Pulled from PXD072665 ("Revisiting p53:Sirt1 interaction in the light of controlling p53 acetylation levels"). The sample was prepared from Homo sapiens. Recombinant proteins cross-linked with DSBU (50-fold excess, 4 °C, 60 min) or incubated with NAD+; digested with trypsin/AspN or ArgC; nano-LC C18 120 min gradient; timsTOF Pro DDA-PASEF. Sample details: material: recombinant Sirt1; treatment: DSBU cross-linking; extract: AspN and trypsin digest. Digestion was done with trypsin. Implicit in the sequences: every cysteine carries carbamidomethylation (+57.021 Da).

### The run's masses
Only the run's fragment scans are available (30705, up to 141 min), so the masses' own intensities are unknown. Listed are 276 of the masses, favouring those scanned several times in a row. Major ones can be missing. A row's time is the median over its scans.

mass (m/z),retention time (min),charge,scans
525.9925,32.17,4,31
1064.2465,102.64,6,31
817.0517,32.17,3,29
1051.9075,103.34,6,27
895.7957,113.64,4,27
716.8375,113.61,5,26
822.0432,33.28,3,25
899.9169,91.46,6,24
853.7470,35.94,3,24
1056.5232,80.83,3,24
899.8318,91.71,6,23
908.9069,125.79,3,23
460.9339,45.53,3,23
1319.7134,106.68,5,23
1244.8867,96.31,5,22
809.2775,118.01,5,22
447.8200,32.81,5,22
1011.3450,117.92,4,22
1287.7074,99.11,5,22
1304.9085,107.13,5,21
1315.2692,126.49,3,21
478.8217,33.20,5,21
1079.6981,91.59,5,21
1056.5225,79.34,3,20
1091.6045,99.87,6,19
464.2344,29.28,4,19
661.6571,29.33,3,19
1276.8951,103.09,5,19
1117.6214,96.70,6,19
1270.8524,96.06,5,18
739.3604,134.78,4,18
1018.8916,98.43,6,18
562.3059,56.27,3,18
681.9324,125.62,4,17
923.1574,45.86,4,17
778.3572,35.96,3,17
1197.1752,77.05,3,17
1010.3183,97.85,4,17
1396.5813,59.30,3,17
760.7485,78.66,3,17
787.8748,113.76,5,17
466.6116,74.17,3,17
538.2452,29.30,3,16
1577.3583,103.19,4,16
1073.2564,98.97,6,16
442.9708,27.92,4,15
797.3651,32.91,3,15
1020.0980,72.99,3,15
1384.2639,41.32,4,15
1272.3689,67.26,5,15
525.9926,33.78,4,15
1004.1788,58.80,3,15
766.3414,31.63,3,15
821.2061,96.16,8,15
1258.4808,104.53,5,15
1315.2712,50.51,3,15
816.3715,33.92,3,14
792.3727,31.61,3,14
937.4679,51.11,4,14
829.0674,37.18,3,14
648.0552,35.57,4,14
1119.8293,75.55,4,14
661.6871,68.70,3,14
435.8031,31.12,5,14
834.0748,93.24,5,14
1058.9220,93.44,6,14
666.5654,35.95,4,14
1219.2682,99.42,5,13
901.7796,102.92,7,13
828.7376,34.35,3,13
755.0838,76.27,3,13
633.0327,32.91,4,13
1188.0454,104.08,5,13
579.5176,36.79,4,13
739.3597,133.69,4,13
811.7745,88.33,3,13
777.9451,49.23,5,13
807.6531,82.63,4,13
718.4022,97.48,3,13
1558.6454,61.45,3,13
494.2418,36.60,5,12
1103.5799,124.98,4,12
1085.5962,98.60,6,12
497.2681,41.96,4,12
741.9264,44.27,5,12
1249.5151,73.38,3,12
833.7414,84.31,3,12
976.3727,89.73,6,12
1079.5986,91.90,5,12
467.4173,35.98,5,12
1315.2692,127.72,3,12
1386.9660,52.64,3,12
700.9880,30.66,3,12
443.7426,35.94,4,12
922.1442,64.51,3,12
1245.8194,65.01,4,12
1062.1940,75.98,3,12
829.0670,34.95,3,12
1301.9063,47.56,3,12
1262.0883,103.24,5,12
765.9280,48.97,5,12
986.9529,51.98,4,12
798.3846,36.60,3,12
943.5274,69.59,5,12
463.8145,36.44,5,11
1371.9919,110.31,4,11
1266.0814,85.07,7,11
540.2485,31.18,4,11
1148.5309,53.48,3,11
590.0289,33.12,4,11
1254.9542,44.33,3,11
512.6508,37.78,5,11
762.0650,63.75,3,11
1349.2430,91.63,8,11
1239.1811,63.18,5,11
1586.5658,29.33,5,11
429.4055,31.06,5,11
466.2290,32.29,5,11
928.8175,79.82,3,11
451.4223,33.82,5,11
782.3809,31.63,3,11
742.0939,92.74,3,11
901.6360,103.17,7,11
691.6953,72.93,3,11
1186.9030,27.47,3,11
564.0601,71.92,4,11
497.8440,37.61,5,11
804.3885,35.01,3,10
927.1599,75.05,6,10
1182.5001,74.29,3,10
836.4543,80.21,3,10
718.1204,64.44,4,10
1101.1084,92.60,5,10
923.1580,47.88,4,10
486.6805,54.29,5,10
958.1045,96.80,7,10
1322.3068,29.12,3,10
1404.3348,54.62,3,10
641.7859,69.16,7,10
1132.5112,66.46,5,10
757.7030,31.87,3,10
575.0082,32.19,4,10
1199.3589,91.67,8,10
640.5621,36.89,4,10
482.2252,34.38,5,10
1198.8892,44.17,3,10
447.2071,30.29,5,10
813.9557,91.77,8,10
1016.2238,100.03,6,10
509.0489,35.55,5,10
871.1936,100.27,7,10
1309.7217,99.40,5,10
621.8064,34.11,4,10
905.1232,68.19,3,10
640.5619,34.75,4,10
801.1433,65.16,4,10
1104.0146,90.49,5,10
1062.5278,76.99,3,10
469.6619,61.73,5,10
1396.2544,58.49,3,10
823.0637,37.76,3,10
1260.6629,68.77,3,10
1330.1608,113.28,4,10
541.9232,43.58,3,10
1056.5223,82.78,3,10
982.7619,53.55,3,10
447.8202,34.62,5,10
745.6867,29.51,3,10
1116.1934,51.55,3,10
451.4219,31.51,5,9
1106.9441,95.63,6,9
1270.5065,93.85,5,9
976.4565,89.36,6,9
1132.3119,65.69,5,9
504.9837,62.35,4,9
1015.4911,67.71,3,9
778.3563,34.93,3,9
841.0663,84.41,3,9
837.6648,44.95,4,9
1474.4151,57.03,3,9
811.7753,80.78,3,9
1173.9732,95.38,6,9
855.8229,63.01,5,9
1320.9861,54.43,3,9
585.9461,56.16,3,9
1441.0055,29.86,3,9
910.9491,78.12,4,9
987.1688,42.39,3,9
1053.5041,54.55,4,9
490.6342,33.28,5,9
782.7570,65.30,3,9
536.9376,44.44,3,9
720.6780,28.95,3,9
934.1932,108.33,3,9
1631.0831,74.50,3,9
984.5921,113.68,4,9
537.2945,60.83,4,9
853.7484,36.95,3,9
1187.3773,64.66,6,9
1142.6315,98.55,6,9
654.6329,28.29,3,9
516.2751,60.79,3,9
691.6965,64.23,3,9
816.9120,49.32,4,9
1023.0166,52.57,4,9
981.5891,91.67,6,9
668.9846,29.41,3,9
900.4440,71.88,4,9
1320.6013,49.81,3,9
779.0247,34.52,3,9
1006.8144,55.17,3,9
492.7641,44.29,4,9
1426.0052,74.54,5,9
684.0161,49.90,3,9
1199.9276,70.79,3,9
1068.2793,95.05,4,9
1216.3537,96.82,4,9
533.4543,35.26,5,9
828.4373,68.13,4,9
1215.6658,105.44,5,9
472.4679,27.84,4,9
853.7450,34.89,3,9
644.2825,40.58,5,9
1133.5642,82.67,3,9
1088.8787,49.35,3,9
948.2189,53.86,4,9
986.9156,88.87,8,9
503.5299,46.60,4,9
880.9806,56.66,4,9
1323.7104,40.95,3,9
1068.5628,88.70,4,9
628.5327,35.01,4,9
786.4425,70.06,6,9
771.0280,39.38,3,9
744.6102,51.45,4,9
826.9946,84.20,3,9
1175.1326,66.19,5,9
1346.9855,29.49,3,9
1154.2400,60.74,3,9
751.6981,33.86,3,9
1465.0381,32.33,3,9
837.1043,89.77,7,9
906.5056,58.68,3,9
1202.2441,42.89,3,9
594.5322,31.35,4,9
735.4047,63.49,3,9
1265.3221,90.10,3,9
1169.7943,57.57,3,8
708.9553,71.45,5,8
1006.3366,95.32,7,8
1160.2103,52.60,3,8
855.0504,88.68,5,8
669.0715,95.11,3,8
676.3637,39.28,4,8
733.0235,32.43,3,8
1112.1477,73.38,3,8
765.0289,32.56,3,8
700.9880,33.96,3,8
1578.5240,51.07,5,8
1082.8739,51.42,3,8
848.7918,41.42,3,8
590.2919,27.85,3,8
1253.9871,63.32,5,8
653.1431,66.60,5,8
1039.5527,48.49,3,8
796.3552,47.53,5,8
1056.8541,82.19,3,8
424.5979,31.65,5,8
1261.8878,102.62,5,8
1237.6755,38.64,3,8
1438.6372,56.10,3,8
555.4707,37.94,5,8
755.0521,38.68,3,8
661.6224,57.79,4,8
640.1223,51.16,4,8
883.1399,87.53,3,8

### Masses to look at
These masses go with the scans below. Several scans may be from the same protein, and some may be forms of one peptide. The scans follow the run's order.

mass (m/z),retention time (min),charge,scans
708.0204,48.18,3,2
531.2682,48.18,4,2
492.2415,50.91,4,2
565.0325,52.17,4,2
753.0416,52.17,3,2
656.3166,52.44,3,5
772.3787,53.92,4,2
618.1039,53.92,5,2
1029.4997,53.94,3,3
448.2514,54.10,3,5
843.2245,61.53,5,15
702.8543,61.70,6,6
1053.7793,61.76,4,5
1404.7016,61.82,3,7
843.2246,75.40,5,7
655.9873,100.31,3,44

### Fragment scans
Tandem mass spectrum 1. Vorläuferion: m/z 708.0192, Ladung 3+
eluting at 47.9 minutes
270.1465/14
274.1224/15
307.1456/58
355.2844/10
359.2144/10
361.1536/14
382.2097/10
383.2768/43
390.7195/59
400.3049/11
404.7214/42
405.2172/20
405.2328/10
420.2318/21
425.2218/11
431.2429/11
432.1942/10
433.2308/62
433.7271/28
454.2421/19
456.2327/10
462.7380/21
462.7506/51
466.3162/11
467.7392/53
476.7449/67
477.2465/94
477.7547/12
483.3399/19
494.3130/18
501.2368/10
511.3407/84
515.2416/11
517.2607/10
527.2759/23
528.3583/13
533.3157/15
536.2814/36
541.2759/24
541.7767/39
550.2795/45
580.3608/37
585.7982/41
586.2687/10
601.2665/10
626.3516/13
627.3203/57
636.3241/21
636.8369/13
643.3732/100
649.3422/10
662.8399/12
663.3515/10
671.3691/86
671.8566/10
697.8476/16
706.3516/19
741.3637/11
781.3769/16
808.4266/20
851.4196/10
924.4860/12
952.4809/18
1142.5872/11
Peptide call: RIIQCHGSFATASCLICK (0.99)
From: NAD-dependent protein deacetylase sirtuin-1 (SIRT1, Q96EB6)
Fragment matches: 274.1224: CL internal | 307.1456: y2 | 355.2844: a3 | 361.1536: SCL internal | 383.2768: b3 | 404.7214: b6++ | 420.2318: y3 | 432.1942: ASCL internal | 433.2308: b7++ | 467.7392: b8-H2O++ | 476.7449: b8++ | 483.3399: a4 | 494.3130: b4-NH3 | 511.3407: b4 | 533.3157: y4 | 541.2759: b9-H2O++ | 541.7767: b9-NH3++ | 550.2795: b9++ | 585.7982: b10++ | 627.3203: b11-H2O++ | 636.3241: b11++ | 643.3732: a5 | 662.8399: b12-H2O++ | 671.3691: b5 | 706.3516: b13-H2O++ | 808.4266: b6 | 851.4196: y7 | 924.4860: a8 | 952.4809: b8

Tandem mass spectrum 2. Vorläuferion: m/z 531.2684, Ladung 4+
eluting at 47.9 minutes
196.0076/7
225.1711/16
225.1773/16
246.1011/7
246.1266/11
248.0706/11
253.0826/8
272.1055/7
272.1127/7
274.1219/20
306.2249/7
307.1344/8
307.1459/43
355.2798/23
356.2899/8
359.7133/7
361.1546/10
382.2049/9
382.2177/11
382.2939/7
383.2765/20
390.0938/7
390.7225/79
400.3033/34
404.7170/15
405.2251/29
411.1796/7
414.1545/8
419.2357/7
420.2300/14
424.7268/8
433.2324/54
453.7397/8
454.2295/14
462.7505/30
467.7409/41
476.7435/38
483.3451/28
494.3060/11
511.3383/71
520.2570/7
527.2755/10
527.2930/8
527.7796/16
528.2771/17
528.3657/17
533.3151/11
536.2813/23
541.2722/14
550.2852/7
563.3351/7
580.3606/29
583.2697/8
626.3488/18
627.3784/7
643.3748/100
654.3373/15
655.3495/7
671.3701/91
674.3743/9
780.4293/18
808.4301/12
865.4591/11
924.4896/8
Same neutral mass as scan 1, at another charge and at about the same time. Shared peaks include that scan's b6, b6++, b7++, b8++, b9++, y2, y3 and y4.
Peptide call: RIIQCHGSFATASCLICK (0.99)
From: NAD-dependent protein deacetylase sirtuin-1 (SIRT1, Q96EB6)
Fragment matches: 307.1459: y2 | 355.2798: a3 | 361.1546: SCL internal | 383.2765: b3 | 404.7170: b6++ | 420.2300: y3 | 433.2324: b7++ | 467.7409: b8-H2O++ | 476.7435: b8++ | 483.3451: a4 | 494.3060: b4-NH3 | 511.3383: b4 | 533.3151: y4 | 541.2722: b9-H2O++ | 550.2852: b9++ | 643.3748: a5 | 654.3373: b5-NH3 | 671.3701: b5 | 780.4293: a6 | 808.4301: b6 | 865.4591: b7

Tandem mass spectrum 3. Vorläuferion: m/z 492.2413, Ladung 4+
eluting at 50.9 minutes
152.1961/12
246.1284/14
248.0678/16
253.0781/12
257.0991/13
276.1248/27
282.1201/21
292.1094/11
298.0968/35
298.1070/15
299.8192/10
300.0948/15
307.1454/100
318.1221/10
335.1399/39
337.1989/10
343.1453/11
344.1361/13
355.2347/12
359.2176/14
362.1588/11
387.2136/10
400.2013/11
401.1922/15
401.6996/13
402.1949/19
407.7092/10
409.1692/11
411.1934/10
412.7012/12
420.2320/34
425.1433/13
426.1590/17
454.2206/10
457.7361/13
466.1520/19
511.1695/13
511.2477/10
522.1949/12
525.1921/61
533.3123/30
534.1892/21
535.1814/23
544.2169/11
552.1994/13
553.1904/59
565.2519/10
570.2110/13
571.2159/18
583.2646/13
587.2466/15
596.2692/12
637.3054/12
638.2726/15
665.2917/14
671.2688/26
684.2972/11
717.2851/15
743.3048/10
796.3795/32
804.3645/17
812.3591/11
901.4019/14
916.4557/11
Against scan 1, the neutral mass is about 156.10 Da lighter. Recurring here: scan 1's y2, y3 and y4. Moved by the same mass: that scan's b4 to 355.2347 (b3 here), b8 to 796.3795 (b7 here).
Peptide call: IIQCHGSFATASCLICK (0.90)
From: NAD-dependent protein deacetylase sirtuin-1 (SIRT1, Q96EB6)
Fragment matches: 282.1201: HGS internal | 307.1454: y2 | 355.2347: b3 | 420.2320: y3 | 426.1590: QCH internal | 533.3123: y4 | 637.3054: b12++ | 796.3795: b7

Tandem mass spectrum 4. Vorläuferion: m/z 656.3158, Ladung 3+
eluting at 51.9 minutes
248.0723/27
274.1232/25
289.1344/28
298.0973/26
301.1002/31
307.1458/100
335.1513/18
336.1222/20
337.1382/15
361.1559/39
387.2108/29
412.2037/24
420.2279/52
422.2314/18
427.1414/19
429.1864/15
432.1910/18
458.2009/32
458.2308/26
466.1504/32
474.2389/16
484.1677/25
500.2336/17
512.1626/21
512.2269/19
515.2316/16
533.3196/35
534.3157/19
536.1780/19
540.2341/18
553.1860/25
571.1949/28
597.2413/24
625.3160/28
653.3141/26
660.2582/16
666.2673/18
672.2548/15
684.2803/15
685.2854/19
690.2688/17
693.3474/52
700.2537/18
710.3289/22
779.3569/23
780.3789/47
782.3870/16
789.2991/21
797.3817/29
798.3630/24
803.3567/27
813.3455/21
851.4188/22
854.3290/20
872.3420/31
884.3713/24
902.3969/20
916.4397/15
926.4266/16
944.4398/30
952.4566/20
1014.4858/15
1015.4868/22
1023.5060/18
Compared with scan 3, this peptide measures about 0.99 Da heavier. Recurring here: that scan's y2, y3 and y4.
Peptide call: IIQ(deam)CHGSFATASCLICK (0.90)
From: NAD-dependent protein deacetylase sirtuin-1 (SIRT1, Q96EB6)
Fragment matches: 289.1344: y2-H2O | 307.1458: y2 | 361.1559: SCL internal | 387.2108: CLI internal | 420.2279: y3 | 427.1414: Q(deam)CH internal | 474.2389: SCLI internal | 484.1677: Q(deam)CHG internal | 533.3196: y4 | 625.3160: a5 | 653.3141: b5 | 693.3474: y5 | 710.3289: b6 | 779.3569: b7-H2O | 780.3789: y6 | 851.4188: y7 | 902.3969: b16-NH3++ | 916.4397: a8 | 926.4266: b8-H2O | 944.4398: b8 | 952.4566: y8 | 1015.4868: b9 | 1023.5060: y9

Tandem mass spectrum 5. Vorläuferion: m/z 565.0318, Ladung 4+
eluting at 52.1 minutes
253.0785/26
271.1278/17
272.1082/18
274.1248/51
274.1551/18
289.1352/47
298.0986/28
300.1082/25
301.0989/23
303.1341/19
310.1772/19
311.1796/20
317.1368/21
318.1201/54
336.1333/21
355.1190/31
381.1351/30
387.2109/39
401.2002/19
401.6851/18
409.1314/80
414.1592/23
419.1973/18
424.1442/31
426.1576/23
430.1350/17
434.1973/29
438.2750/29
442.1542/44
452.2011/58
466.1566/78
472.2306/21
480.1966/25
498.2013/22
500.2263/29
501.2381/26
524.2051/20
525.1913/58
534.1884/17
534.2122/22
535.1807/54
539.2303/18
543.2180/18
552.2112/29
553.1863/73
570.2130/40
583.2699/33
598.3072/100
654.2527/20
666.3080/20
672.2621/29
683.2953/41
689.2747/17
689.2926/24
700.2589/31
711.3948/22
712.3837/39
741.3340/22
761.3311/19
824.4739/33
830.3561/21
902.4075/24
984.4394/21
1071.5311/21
Relative to scan 3, the neutral mass is about 291.16 Da heavier. Shifted by that mass: scan 3's y2 to 598.3072 (y4 here), y3 to 711.3948 (y5 here), y4 to 824.4739 (y6 here).
Peptide call: IIQCHGSFATASCLICKYK (0.90)
From: NAD-dependent protein deacetylase sirtuin-1 (SIRT1, Q96EB6)
Fragment matches: 310.1772: y2 | 438.2750: y3 | 472.2306: b8++ | 598.3072: y4 | 711.3948: y5 | 824.4739: y6 | 1071.5311: y8

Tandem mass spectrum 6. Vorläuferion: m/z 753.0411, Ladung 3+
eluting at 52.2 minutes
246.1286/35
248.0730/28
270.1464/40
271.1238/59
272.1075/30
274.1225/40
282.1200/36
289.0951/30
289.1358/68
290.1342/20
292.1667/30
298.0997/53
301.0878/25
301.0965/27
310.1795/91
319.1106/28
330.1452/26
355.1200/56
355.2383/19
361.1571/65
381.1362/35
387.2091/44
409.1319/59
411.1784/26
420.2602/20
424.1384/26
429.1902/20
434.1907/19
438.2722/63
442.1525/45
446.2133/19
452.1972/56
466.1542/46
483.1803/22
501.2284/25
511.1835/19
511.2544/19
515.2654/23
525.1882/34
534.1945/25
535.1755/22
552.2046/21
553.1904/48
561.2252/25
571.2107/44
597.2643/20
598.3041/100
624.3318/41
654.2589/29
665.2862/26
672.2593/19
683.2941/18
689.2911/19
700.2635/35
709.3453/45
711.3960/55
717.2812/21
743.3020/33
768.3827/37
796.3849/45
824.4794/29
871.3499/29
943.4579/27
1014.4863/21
Same neutral mass as scan 5, in a different charge state and at about the same time. Shared peaks include scan 5's y2, y3, y4, y5 and y6.
Peptide call: IIQCHGSFATASCLICKYK (0.99)
From: NAD-dependent protein deacetylase sirtuin-1 (SIRT1, Q96EB6)
Fragment matches: 282.1200: HGS internal | 292.1667: y2-H2O | 310.1795: y2 | 319.1106: ASC internal | 355.1200: CHG internal | 355.2383: b3 | 361.1571: SCL internal | 387.2091: CLI internal | 429.1902: HGSF internal | 438.2722: y3 | 442.1525: CHGS internal | 452.1972: CKY internal | 483.1803: QCHG internal | 515.2654: b4 | 598.3041: y4 | 709.3453: b6 | 711.3960: y5 | 796.3849: b7 | 824.4794: y6 | 943.4579: b8 | 1014.4863: b9

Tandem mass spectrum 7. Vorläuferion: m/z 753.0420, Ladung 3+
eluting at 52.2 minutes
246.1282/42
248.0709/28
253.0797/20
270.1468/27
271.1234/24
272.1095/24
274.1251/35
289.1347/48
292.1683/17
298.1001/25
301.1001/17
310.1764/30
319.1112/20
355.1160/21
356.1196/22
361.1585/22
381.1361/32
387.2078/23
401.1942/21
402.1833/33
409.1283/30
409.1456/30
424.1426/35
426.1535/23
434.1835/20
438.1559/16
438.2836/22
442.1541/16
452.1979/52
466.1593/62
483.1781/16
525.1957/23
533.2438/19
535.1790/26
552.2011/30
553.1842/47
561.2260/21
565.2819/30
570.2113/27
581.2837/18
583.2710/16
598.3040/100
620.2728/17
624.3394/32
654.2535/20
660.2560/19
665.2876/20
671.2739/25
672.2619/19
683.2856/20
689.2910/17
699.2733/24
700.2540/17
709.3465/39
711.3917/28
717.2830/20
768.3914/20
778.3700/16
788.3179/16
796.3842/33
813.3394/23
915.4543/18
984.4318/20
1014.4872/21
Same precursor as scan 6 and at about the same time. The peaks in common include that scan's b6, b7, b9, y2, y4 and y5.
Peptide call: IIQCHGSFATASCLICKYK (0.90)
From: NAD-dependent protein deacetylase sirtuin-1 (SIRT1, Q96EB6)
Fragment matches: 292.1683: y2-H2O | 310.1764: y2 | 581.2837: y4-NH3 | 598.3040: y4 | 709.3465: b6 | 711.3917: y5 | 778.3700: b7-H2O | 796.3842: b7 | 1014.4872: b9

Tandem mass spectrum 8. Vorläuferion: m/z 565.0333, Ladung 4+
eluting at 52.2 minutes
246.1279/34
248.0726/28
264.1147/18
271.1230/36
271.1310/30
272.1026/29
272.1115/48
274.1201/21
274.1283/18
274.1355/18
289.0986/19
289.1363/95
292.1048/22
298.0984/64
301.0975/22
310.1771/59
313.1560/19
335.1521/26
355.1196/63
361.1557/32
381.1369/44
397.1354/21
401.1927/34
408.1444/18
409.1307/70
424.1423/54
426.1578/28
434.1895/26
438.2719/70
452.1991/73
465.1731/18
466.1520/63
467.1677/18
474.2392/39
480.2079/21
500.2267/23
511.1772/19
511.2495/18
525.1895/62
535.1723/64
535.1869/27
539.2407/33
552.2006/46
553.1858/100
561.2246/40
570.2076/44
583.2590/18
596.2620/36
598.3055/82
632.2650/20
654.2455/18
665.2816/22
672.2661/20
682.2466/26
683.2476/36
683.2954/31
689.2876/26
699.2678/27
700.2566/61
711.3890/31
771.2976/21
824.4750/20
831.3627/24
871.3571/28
Same neutral mass as scan 7, at another charge and at about the same time. The peaks in common include that scan's y2, y4 and y5.
Peptide call: IIQCHGSFATASCLICKYK (0.90)
From: NAD-dependent protein deacetylase sirtuin-1 (SIRT1, Q96EB6)
Fragment matches: 310.1771: y2 | 438.2719: y3 | 598.3055: y4 | 711.3890: y5 | 824.4750: y6

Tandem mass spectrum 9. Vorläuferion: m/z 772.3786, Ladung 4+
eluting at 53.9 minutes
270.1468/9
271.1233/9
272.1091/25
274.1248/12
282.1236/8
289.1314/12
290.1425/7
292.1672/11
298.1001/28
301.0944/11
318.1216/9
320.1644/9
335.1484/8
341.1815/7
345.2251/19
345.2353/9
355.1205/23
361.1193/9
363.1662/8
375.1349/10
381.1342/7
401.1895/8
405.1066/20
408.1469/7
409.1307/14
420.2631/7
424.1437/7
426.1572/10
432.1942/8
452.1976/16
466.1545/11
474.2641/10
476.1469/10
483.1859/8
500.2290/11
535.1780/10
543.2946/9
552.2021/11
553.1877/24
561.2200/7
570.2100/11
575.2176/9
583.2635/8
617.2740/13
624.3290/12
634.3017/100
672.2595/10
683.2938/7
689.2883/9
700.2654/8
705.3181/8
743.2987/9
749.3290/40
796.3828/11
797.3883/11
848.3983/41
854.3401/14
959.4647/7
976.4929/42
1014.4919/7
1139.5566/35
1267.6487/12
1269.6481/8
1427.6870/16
Compared with scan 7, this peptide measures about 829.38 Da heavier. Recurring here: that scan's b7 and b9. Moved by the same mass: scan 7's y2 to 1139.5566 (y9 here), y4 to 1427.6870 (y11 here).
Peptide call: IIQCHGSFATASCLICKYKVDCEAVR (0.90)
From: NAD-dependent protein deacetylase sirtuin-1 (SIRT1, Q96EB6)
Fragment matches: 282.1236: HGS internal | 320.1644: FAT internal | 345.2251: y3 | 355.1205: CHG internal | 361.1193: CEA internal | 363.1662: GSFA internal | 375.1349: VDC internal | 405.1066: DCE internal | 420.2631: KYK internal | 426.1572: QCH internal | 432.1942: ASCL internal | 452.1976: CKY internal | 476.1469: DCEA internal | 617.2740: y5-NH3 | 634.3017: y5 | 749.3290: y6 | 796.3828: b7 | 848.3983: y7 | 959.4647: y8-NH3 | 976.4929: y8 | 1014.4919: b9 | 1139.5566: y9 | 1267.6487: y10 | 1427.6870: y11

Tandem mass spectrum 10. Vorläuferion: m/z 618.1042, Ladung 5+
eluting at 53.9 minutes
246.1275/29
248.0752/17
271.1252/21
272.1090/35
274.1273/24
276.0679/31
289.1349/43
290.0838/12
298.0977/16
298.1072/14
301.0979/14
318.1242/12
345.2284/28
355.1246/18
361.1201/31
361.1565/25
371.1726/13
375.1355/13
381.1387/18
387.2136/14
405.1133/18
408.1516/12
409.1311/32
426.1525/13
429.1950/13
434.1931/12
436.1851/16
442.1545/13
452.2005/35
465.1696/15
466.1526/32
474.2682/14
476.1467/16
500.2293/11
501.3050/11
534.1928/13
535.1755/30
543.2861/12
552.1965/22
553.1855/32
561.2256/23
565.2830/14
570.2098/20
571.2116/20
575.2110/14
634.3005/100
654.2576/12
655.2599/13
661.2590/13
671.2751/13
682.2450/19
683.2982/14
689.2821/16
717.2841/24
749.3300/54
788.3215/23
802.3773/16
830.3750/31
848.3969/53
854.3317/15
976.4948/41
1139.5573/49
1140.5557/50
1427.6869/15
Same neutral mass as scan 9, at another charge and at about the same time. Recurring here: that scan's y3, y5, y6, y7, y8, y9 and y11.
Peptide call: IIQCHGSFATASCLICKYKVDCEAVR (0.90)
From: NAD-dependent protein deacetylase sirtuin-1 (SIRT1, Q96EB6)
Fragment matches: 345.2284: y3 | 361.1201: CEA internal | 361.1565: SCL internal | 375.1355: VDC internal | 405.1133: DCE internal | 442.1545: CHGS internal | 452.2005: CKY internal | 474.2682: y4 | 476.1467: DCEA internal | 565.2830: ICKY internal | 634.3005: y5 | 749.3300: y6 | 848.3969: y7 | 976.4948: y8 | 1139.5573: y9 | 1140.5557: y9 iso1 | 1427.6869: y11

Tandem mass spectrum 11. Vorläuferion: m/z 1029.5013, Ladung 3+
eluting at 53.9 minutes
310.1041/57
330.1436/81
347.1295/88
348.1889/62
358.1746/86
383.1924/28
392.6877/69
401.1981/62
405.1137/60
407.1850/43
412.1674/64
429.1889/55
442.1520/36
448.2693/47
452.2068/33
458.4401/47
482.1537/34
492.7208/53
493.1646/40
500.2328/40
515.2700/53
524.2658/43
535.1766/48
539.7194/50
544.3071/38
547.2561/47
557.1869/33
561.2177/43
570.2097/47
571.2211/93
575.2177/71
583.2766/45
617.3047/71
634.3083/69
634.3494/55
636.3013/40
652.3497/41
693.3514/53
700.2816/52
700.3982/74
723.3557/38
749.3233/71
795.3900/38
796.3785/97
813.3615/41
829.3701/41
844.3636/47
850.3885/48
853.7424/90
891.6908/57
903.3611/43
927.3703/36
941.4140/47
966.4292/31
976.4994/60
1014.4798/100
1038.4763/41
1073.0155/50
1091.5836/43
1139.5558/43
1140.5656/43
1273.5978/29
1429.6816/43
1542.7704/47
Same neutral mass as scan 10, in a different charge state and at about the same time. Shared peaks include scan 10's y5, y6, y8 and y9.
Peptide call: IIQCHGSFATASCLICKYKVDCEAVR (0.90)
From: NAD-dependent protein deacetylase sirtuin-1 (SIRT1, Q96EB6)
Fragment matches: 515.2700: b4 | 634.3083: y5 | 749.3233: y6 | 796.3785: b7 | 976.4994: y8 | 1014.4798: b9 | 1139.5558: y9 | 1140.5656: y9 iso1 | 1273.5978: b12

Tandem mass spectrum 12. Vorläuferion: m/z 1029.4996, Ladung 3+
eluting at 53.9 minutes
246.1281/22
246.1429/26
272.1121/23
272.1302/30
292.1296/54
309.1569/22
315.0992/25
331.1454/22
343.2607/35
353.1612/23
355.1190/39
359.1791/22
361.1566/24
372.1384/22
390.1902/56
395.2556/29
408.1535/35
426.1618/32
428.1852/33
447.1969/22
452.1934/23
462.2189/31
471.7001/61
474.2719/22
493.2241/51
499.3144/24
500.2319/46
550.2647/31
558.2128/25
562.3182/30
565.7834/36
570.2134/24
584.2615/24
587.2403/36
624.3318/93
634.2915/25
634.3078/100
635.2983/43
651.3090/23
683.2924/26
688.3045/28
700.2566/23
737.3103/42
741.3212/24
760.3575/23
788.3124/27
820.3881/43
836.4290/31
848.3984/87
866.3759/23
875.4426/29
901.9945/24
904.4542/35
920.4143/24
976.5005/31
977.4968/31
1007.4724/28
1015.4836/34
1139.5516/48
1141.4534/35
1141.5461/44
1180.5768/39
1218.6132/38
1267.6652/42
Same neutral mass as scan 10, in a different charge state and at about the same time. Recurring here: scan 10's y4, y5, y7, y8 and y9.
Peptide call: IIQCHGSFATASCLICKYKVDCEAVR (0.60)
From: NAD-dependent protein deacetylase sirtuin-1 (SIRT1, Q96EB6), if the peptide is right
Fragment matches: 474.2719: y4 | 634.2915: y5 | 634.3078: b5-H2O | 635.2983: b5-NH3 | 848.3984: y7 | 976.5005: y8 | 977.4968: y16-H2O++ | 1139.5516: y9 | 1180.5768: y20-H2O++ | 1218.6132: b21-NH3++ | 1267.6652: y10

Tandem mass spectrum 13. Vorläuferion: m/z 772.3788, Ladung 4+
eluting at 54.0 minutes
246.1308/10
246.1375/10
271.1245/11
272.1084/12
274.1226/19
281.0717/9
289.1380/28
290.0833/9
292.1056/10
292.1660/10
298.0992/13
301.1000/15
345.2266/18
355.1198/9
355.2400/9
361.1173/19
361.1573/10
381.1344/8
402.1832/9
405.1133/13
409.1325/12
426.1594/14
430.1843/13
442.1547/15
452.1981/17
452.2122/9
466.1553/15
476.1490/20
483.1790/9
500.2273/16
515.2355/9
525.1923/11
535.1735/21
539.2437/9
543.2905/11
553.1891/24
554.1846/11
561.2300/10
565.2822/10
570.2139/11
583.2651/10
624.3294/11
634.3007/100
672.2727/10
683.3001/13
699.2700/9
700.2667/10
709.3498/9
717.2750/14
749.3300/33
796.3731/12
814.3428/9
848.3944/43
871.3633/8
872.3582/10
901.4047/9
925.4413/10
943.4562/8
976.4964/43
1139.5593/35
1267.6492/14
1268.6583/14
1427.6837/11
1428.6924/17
The same precursor as scan 9 and at about the same time. Recurring here: that scan's y3, y5, y6, y7, y8, y9, y10 and y11.
Peptide call: IIQCHGSFATASCLICKYKVDCEAVR (0.90)
From: NAD-dependent protein deacetylase sirtuin-1 (SIRT1, Q96EB6)
Fragment matches: 345.2266: y3 | 355.1198: CHG internal | 355.2400: b3 | 361.1173: CEA internal | 361.1573: SCL internal | 402.1832: IQC internal | 405.1133: DCE internal | 426.1594: QCH internal | 442.1547: CHGS internal | 452.1981: CKY internal | 476.1490: DCEA internal | 483.1790: QCHG internal | 539.2437: IQCH internal | 565.2822: ICKY internal | 634.3007: y5 | 709.3498: b6 | 749.3300: y6 | 796.3731: b7 | 848.3944: y7 | 925.4413: b8-H2O | 943.4562: b8 | 976.4964: y8 | 1139.5593: y9 | 1267.6492: y10 | 1268.6583: y10 iso1 | 1427.6837: y11 | 1428.6924: y11 iso1

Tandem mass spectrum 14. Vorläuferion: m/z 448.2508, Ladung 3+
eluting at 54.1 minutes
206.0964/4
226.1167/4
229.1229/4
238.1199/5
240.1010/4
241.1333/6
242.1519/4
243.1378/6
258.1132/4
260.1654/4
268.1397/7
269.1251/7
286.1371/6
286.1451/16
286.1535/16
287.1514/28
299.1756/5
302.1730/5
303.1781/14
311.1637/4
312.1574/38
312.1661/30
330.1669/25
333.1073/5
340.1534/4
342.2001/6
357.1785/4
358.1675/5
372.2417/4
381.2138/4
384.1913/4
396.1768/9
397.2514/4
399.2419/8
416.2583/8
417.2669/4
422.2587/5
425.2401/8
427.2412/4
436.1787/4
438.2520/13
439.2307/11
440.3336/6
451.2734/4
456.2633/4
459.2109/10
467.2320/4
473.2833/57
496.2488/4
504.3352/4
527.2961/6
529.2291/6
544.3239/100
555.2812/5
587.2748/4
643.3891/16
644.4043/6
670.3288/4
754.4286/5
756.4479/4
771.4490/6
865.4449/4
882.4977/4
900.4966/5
Peptide call: IDTLEQVAGIQR (0.99)
From: NAD-dependent protein deacetylase sirtuin-1 (SIRT1, Q96EB6)
Fragment matches: 242.1519: IQ internal | 286.1535: y2-NH3 | 302.1730: a3 | 303.1781: y2 | 312.1574: b3-H2O | 330.1669: b3 | 357.1785: EQV internal | 416.2583: y3 | 425.2401: b4-H2O | 459.2109: DTLE internal | 473.2833: y4 | 527.2961: y5-NH3 | 544.3239: y5 | 643.3891: y6 | 754.4286: y7-NH3 | 771.4490: y7 | 900.4966: y8

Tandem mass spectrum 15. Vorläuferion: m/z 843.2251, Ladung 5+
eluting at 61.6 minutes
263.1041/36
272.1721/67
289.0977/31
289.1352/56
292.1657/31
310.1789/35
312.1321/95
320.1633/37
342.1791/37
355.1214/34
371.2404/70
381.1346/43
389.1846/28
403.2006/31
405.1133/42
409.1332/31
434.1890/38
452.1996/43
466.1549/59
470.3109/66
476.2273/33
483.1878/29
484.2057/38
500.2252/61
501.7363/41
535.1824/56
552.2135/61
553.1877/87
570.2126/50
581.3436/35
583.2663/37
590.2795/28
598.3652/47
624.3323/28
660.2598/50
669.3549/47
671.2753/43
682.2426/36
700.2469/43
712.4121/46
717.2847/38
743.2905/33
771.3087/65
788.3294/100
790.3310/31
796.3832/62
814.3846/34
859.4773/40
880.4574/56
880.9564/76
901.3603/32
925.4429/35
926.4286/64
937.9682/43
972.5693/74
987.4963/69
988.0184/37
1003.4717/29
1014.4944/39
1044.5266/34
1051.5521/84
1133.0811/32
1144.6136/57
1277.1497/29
Peptide call: IIQCHGSFATASCLICKYKVDCEAVRGDIFNQVVPR (0.90)
From: NAD-dependent protein deacetylase sirtuin-1 (SIRT1, Q96EB6)
Fragment matches: 272.1721: y2 | 320.1633: FAT internal | 342.1791: NQV internal | 355.1214: CHG internal | 371.2404: y3 | 452.1996: CKY internal | 470.3109: y4 | 581.3436: y5-NH3 | 598.3652: y5 | 712.4121: y6 | 796.3832: b7 | 859.4773: y7 | 880.4574: y15++ | 880.9564: y15++ iso1 | 925.4429: b8-H2O | 926.4286: b8-NH3 | 937.9682: y16++ | 972.5693: y8 | 987.4963: y17++ | 1014.4944: b9 | 1051.5521: y18++ | 1133.0811: y19++ | 1144.6136: y10 | 1277.1497: y21++

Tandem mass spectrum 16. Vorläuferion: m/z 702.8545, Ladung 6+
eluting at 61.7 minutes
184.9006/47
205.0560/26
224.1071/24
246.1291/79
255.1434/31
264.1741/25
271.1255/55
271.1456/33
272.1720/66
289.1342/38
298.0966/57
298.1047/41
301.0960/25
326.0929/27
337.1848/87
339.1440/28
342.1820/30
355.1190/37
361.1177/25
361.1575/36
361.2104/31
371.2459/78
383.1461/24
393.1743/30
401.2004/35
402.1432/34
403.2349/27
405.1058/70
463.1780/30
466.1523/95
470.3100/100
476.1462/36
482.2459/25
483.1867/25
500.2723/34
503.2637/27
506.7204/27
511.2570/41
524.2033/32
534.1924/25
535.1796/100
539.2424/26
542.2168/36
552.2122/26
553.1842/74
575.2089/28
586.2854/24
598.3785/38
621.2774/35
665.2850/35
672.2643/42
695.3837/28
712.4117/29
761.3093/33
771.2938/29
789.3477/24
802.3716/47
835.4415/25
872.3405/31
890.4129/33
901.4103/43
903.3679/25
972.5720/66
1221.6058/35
The same neutral mass as scan 15, in a different charge state and at about the same time. The peaks in common include that scan's y2, y3, y4, y5, y6 and y8.
Peptide call: IIQCHGSFATASCLICKYKVDCEAVRGDIFNQVVPR (0.60)
From: NAD-dependent protein deacetylase sirtuin-1 (SIRT1, Q96EB6), if the peptide is right
Fragment matches: 255.1434: y2-NH3 | 272.1720: y2 | 371.2459: y3 | 470.3100: y4 | 598.3785: y5 | 695.3837: y6-NH3 | 712.4117: y6 | 901.4103: b16-H2O++ | 972.5720: y8

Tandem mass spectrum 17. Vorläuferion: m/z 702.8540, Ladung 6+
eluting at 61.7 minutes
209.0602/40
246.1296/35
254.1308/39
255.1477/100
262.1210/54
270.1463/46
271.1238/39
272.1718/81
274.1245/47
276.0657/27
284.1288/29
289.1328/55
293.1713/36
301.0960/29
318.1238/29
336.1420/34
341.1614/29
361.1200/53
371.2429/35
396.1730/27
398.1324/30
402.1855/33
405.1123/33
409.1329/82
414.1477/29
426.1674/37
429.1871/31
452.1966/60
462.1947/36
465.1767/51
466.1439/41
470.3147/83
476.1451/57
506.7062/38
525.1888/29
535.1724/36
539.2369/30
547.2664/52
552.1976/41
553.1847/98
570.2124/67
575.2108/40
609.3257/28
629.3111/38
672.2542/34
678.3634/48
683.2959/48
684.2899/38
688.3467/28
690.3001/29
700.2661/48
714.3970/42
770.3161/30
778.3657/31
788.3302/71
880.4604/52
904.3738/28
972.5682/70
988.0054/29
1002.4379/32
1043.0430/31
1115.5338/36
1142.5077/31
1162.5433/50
The same neutral mass as scan 15, in a different charge state and at about the same time. The peaks in common include that scan's y2, y3, y4, y8 and y15++.
Peptide call: IIQCHGSFATASCLICKYKVDCEAVRGDIFNQVVPR (0.60)
From: NAD-dependent protein deacetylase sirtuin-1 (SIRT1, Q96EB6), if the peptide is right
Fragment matches: 255.1477: y2-NH3 | 272.1718: y2 | 371.2429: y3 | 470.3147: y4 | 778.3657: b7-H2O | 880.4604: y15++ | 972.5682: y8 | 1043.0430: y18-NH3++ | 1115.5338: b10

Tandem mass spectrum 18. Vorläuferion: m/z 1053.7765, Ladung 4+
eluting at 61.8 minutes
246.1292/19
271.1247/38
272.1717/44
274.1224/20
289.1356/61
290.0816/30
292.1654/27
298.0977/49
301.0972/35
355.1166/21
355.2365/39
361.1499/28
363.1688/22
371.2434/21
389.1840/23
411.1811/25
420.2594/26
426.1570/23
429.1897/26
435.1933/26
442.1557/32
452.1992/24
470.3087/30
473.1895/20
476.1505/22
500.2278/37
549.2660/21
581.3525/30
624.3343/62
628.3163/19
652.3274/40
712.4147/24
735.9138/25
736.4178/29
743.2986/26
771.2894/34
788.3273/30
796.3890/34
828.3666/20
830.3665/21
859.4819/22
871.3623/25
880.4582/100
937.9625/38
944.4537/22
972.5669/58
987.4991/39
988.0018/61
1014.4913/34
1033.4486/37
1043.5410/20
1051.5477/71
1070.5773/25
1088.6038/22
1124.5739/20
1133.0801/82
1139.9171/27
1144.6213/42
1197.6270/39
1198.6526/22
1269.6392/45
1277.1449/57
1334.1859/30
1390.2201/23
The same neutral mass as scan 15, in a different charge state and at about the same time. Shared peaks include that scan's y8, y10, y15++, y16++, y17++, y18++, y19++ and y21++.
Peptide call: IIQCHGSFATASCLICKYKVDCEAVRGDIFNQVVPR (0.99)
From: NAD-dependent protein deacetylase sirtuin-1 (SIRT1, Q96EB6)
Fragment matches: 246.1292: CL-CO internal | 272.1717: y2 | 274.1224: CL internal | 289.1356: CK internal | 290.0816: CE internal | 292.1654: KY internal | 298.0977: CH internal | 355.2365: b3 | 363.1688: GSFA internal | 371.2434: y3 | 420.2594: KYK internal | 426.1570: QCH internal | 429.1897: HGSF internal | 442.1557: CHGS internal | 452.1992: CKY internal | 470.3087: y4 | 476.1505: DCEA internal | 549.2660: b10-H2O++ | 624.3343: a5 | 652.3274: b5 | 712.4147: y6 | 735.9138: y13++ | 736.4178: y13++ iso1 | 796.3890: b7 | 859.4819: y7 | 880.4582: y15++ | 937.9625: y16++ | 972.5669: y8 | 987.4991: y17++ | 988.0018: y17++ iso1 | 1014.4913: b9 | 1051.5477: y18++ | 1070.5773: y9-NH3 | 1124.5739: y19-NH3++ | 1133.0801: y19++ | 1144.6213: y10 | 1277.1449: y21++ | 1390.2201: y23++

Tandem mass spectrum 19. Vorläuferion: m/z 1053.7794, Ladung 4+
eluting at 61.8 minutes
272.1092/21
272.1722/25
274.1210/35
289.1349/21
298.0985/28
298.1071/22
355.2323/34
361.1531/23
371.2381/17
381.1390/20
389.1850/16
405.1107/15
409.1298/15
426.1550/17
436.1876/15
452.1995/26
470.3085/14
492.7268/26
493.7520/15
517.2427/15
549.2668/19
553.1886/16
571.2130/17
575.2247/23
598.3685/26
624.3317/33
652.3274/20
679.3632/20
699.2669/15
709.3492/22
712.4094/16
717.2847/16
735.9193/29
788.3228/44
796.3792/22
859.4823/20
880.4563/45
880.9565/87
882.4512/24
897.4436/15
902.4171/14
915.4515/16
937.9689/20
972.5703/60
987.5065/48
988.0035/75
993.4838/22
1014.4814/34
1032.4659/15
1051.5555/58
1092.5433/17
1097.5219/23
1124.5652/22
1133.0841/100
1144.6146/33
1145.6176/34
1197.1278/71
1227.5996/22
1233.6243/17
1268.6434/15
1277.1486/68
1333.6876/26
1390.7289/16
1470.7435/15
The same neutral mass as scan 15, in a different charge state and at about the same time. Shared peaks include scan 15's y8, y10, y15++, y16++, y17++, y18++, y19++ and y21++.
Peptide call: IIQCHGSFATASCLICKYKVDCEAVRGDIFNQVVPR (0.99)
From: NAD-dependent protein deacetylase sirtuin-1 (SIRT1, Q96EB6)
Fragment matches: 272.1722: y2 | 274.1210: CL internal | 289.1349: CK internal | 298.0985: CH internal | 355.2323: b3 | 361.1531: SCL internal | 371.2381: y3 | 405.1107: DCE internal | 426.1550: QCH internal | 452.1995: CKY internal | 470.3085: y4 | 549.2668: b10-H2O++ | 598.3685: y5 | 624.3317: a5 | 652.3274: b5 | 709.3492: b6 | 712.4094: y6 | 735.9193: y13++ | 796.3792: b7 | 859.4823: y7 | 880.4563: y15++ | 880.9565: y15++ iso1 | 937.9689: y16++ | 972.5703: y8 | 987.5065: y17++ | 988.0035: y17++ iso1 | 1014.4814: b9 | 1051.5555: y18++ | 1097.5219: b10-H2O | 1124.5652: y19-NH3++ | 1133.0841: y19++ | 1144.6146: y10 | 1145.6176: y10 iso1 | 1197.1278: y20++ | 1268.6434: y21-NH3++ | 1277.1486: y21++ | 1333.6876: y22++

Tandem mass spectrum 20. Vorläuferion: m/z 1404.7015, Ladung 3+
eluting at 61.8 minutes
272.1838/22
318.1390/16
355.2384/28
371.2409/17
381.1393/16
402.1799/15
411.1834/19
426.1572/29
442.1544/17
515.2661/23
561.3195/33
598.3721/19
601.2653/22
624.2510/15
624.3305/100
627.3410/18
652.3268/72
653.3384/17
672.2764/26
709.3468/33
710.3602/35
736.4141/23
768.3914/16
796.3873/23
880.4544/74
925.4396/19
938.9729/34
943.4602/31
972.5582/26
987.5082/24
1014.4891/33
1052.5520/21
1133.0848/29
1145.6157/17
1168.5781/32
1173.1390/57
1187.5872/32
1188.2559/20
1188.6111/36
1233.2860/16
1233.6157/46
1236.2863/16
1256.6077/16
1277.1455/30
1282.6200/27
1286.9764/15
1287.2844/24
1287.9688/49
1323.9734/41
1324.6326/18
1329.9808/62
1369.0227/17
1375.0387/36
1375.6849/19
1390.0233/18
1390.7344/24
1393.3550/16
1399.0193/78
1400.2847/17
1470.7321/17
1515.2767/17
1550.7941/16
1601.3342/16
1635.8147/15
The same neutral mass as scan 18, in a different charge state and at about the same time. The peaks in common include that scan's b7, b9, y3, y8, y15++, y17++, y19++ and y21++.
Peptide call: IIQCHGSFATASCLICKYKVDCEAVRGDIFNQVVPR (0.90)
From: NAD-dependent protein deacetylase sirtuin-1 (SIRT1, Q96EB6)
Fragment matches: 355.2384: b3 | 371.2409: y3 | 402.1799: IQC internal | 426.1572: QCH internal | 442.1544: CHGS internal | 515.2661: b4 | 598.3721: y5 | 624.3305: a5 | 652.3268: b5 | 709.3468: b6 | 768.3914: a7 | 796.3873: b7 | 880.4544: y15++ | 925.4396: b8-H2O | 943.4602: b8 | 972.5582: y8 | 987.5082: y17++ | 1014.4891: b9 | 1133.0848: y19++ | 1168.5781: b11-H2O | 1188.6111: y20-NH3++ | 1277.1455: y21++ | 1399.0193: p-NH3+++

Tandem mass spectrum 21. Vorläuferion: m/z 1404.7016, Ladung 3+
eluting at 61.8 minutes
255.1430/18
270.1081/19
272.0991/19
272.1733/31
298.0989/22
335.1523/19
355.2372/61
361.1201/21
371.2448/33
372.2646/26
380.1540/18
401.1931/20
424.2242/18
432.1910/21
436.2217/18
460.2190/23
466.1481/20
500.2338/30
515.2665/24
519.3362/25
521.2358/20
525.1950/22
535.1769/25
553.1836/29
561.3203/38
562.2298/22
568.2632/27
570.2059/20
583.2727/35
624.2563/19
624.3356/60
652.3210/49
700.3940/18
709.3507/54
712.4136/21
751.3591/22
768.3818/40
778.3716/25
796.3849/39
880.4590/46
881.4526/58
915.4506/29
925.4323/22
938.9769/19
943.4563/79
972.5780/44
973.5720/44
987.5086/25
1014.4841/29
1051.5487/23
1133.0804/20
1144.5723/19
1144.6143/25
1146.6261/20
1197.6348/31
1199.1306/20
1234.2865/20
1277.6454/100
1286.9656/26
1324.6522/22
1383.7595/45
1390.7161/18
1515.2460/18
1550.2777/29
The same precursor as scan 20 and at about the same time. Shared peaks include scan 20's b7, b8, b9, y3, y8, y15++, y17++ and y19++.
Peptide call: IIQCHGSFATASCLICKYKVDCEAVRGDIFNQVVPR (0.90)
From: NAD-dependent protein deacetylase sirtuin-1 (SIRT1, Q96EB6)
Fragment matches: 255.1430: y2-NH3 | 272.1733: y2 | 355.2372: b3 | 361.1201: CEA internal | 371.2448: y3 | 432.1910: ASCL internal | 515.2665: b4 | 624.3356: a5 | 652.3210: b5 | 700.3940: y12++ | 709.3507: b6 | 712.4136: y6 | 768.3818: a7 | 778.3716: b7-H2O | 796.3849: b7 | 880.4590: y15++ | 915.4506: a8 | 925.4323: b8-H2O | 943.4563: b8 | 972.5780: y8 | 987.5086: y17++ | 1014.4841: b9 | 1051.5487: y18++ | 1133.0804: y19++ | 1144.6143: y10 | 1324.6522: y22-H2O++

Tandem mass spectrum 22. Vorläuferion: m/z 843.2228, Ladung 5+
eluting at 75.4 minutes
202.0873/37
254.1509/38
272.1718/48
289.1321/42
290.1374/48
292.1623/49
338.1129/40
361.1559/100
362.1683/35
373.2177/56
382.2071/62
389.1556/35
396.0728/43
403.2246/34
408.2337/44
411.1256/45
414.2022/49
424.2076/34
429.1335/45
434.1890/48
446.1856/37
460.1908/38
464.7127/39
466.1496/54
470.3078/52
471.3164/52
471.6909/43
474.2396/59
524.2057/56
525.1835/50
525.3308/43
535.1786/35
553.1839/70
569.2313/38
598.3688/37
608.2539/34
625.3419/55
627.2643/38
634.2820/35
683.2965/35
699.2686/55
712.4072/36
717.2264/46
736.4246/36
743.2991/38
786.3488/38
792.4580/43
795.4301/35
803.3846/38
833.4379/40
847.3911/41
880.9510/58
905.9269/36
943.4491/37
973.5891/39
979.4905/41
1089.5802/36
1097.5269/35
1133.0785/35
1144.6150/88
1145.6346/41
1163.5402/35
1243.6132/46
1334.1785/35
Same neutral mass as scan 18, at another charge, but 14 min later. Recurring here: scan 18's y2, y4, y6, y10 and y19++.
Peptide call: IIQCHGSFATASCLICKYKVDCEAVRGDIFNQVVPR (0.60)
From: NAD-dependent protein deacetylase sirtuin-1 (SIRT1, Q96EB6), if the peptide is right
Fragment matches: 272.1718: y2 | 470.3078: y4 | 598.3688: y5 | 712.4072: y6 | 943.4491: b8 | 1097.5269: b10-H2O | 1133.0785: y19++ | 1144.6150: y10

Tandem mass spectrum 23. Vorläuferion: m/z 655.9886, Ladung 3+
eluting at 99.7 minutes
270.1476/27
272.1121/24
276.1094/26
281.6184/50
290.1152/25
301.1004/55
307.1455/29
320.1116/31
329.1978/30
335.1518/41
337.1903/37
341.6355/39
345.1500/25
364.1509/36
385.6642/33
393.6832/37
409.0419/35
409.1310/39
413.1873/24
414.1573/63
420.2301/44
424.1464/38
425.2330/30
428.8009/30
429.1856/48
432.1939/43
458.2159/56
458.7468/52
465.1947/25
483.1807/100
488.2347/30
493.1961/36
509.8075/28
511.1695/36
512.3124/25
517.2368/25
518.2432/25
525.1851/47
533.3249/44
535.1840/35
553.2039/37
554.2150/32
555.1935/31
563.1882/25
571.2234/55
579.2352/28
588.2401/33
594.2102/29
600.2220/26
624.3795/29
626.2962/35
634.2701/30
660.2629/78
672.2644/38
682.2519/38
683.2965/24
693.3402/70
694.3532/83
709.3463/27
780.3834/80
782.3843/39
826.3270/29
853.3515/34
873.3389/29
Same neutral mass as scan 3, in a different charge state, but 49 min later. The peaks in common include that scan's y2, y3 and y4.
Peptide call: IIQCHGSFATASCLICK (0.90)
From: NAD-dependent protein deacetylase sirtuin-1 (SIRT1, Q96EB6)
Fragment matches: 290.1152: y2-NH3 | 307.1455: y2 | 420.2301: y3 | 533.3249: y4 | 693.3402: y5 | 709.3463: b6 | 780.3834: y6

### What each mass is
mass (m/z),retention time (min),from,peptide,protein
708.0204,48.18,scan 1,RIIQCHGSFATASCLICK,SIRT1
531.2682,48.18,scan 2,RIIQCHGSFATASCLICK,SIRT1
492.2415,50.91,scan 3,IIQCHGSFATASCLICK,SIRT1
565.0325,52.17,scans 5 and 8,IIQCHGSFATASCLICKYK,SIRT1
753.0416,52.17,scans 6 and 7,IIQCHGSFATASCLICKYK,SIRT1
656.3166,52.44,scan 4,IIQ(deam)CHGSFATASCLICK,SIRT1
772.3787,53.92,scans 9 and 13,IIQCHGSFATASCLICKYKVDCEAVR,SIRT1
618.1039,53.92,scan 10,IIQCHGSFATASCLICKYKVDCEAVR,SIRT1
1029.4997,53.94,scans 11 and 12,IIQCHGSFATASCLICKYKVDCEAVR,SIRT1
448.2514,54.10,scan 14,IDTLEQVAGIQR,SIRT1
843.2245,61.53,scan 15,IIQCHGSFATASCLICKYKVDCEAVRGDIFNQVVPR,SIRT1
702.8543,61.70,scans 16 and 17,IIQCHGSFATASCLICKYKVDCEAVRGDIFNQVVPR (uncertain),"SIRT1, if the peptide is right"
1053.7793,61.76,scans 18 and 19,IIQCHGSFATASCLICKYKVDCEAVRGDIFNQVVPR,SIRT1
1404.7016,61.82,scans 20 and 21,IIQCHGSFATASCLICKYKVDCEAVRGDIFNQVVPR,SIRT1
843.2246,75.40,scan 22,IIQCHGSFATASCLICKYKVDCEAVRGDIFNQVVPR (uncertain),"SIRT1, if the peptide is right"
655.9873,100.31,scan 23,IIQCHGSFATASCLICK,SIRT1

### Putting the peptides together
- Scans 1, 2, 3, 4, 5, 6, 7, 8, 9, 10, 11, 13, 14, 15, 18, 19, 20, 21 and 23: 6 peptides of NAD-dependent protein deacetylase sirtuin-1 (SIRT1, Q96EB6). These scans cover residues 347-394 of its 747 residues. Scans 12, 16, 17 and 22 may belong here too.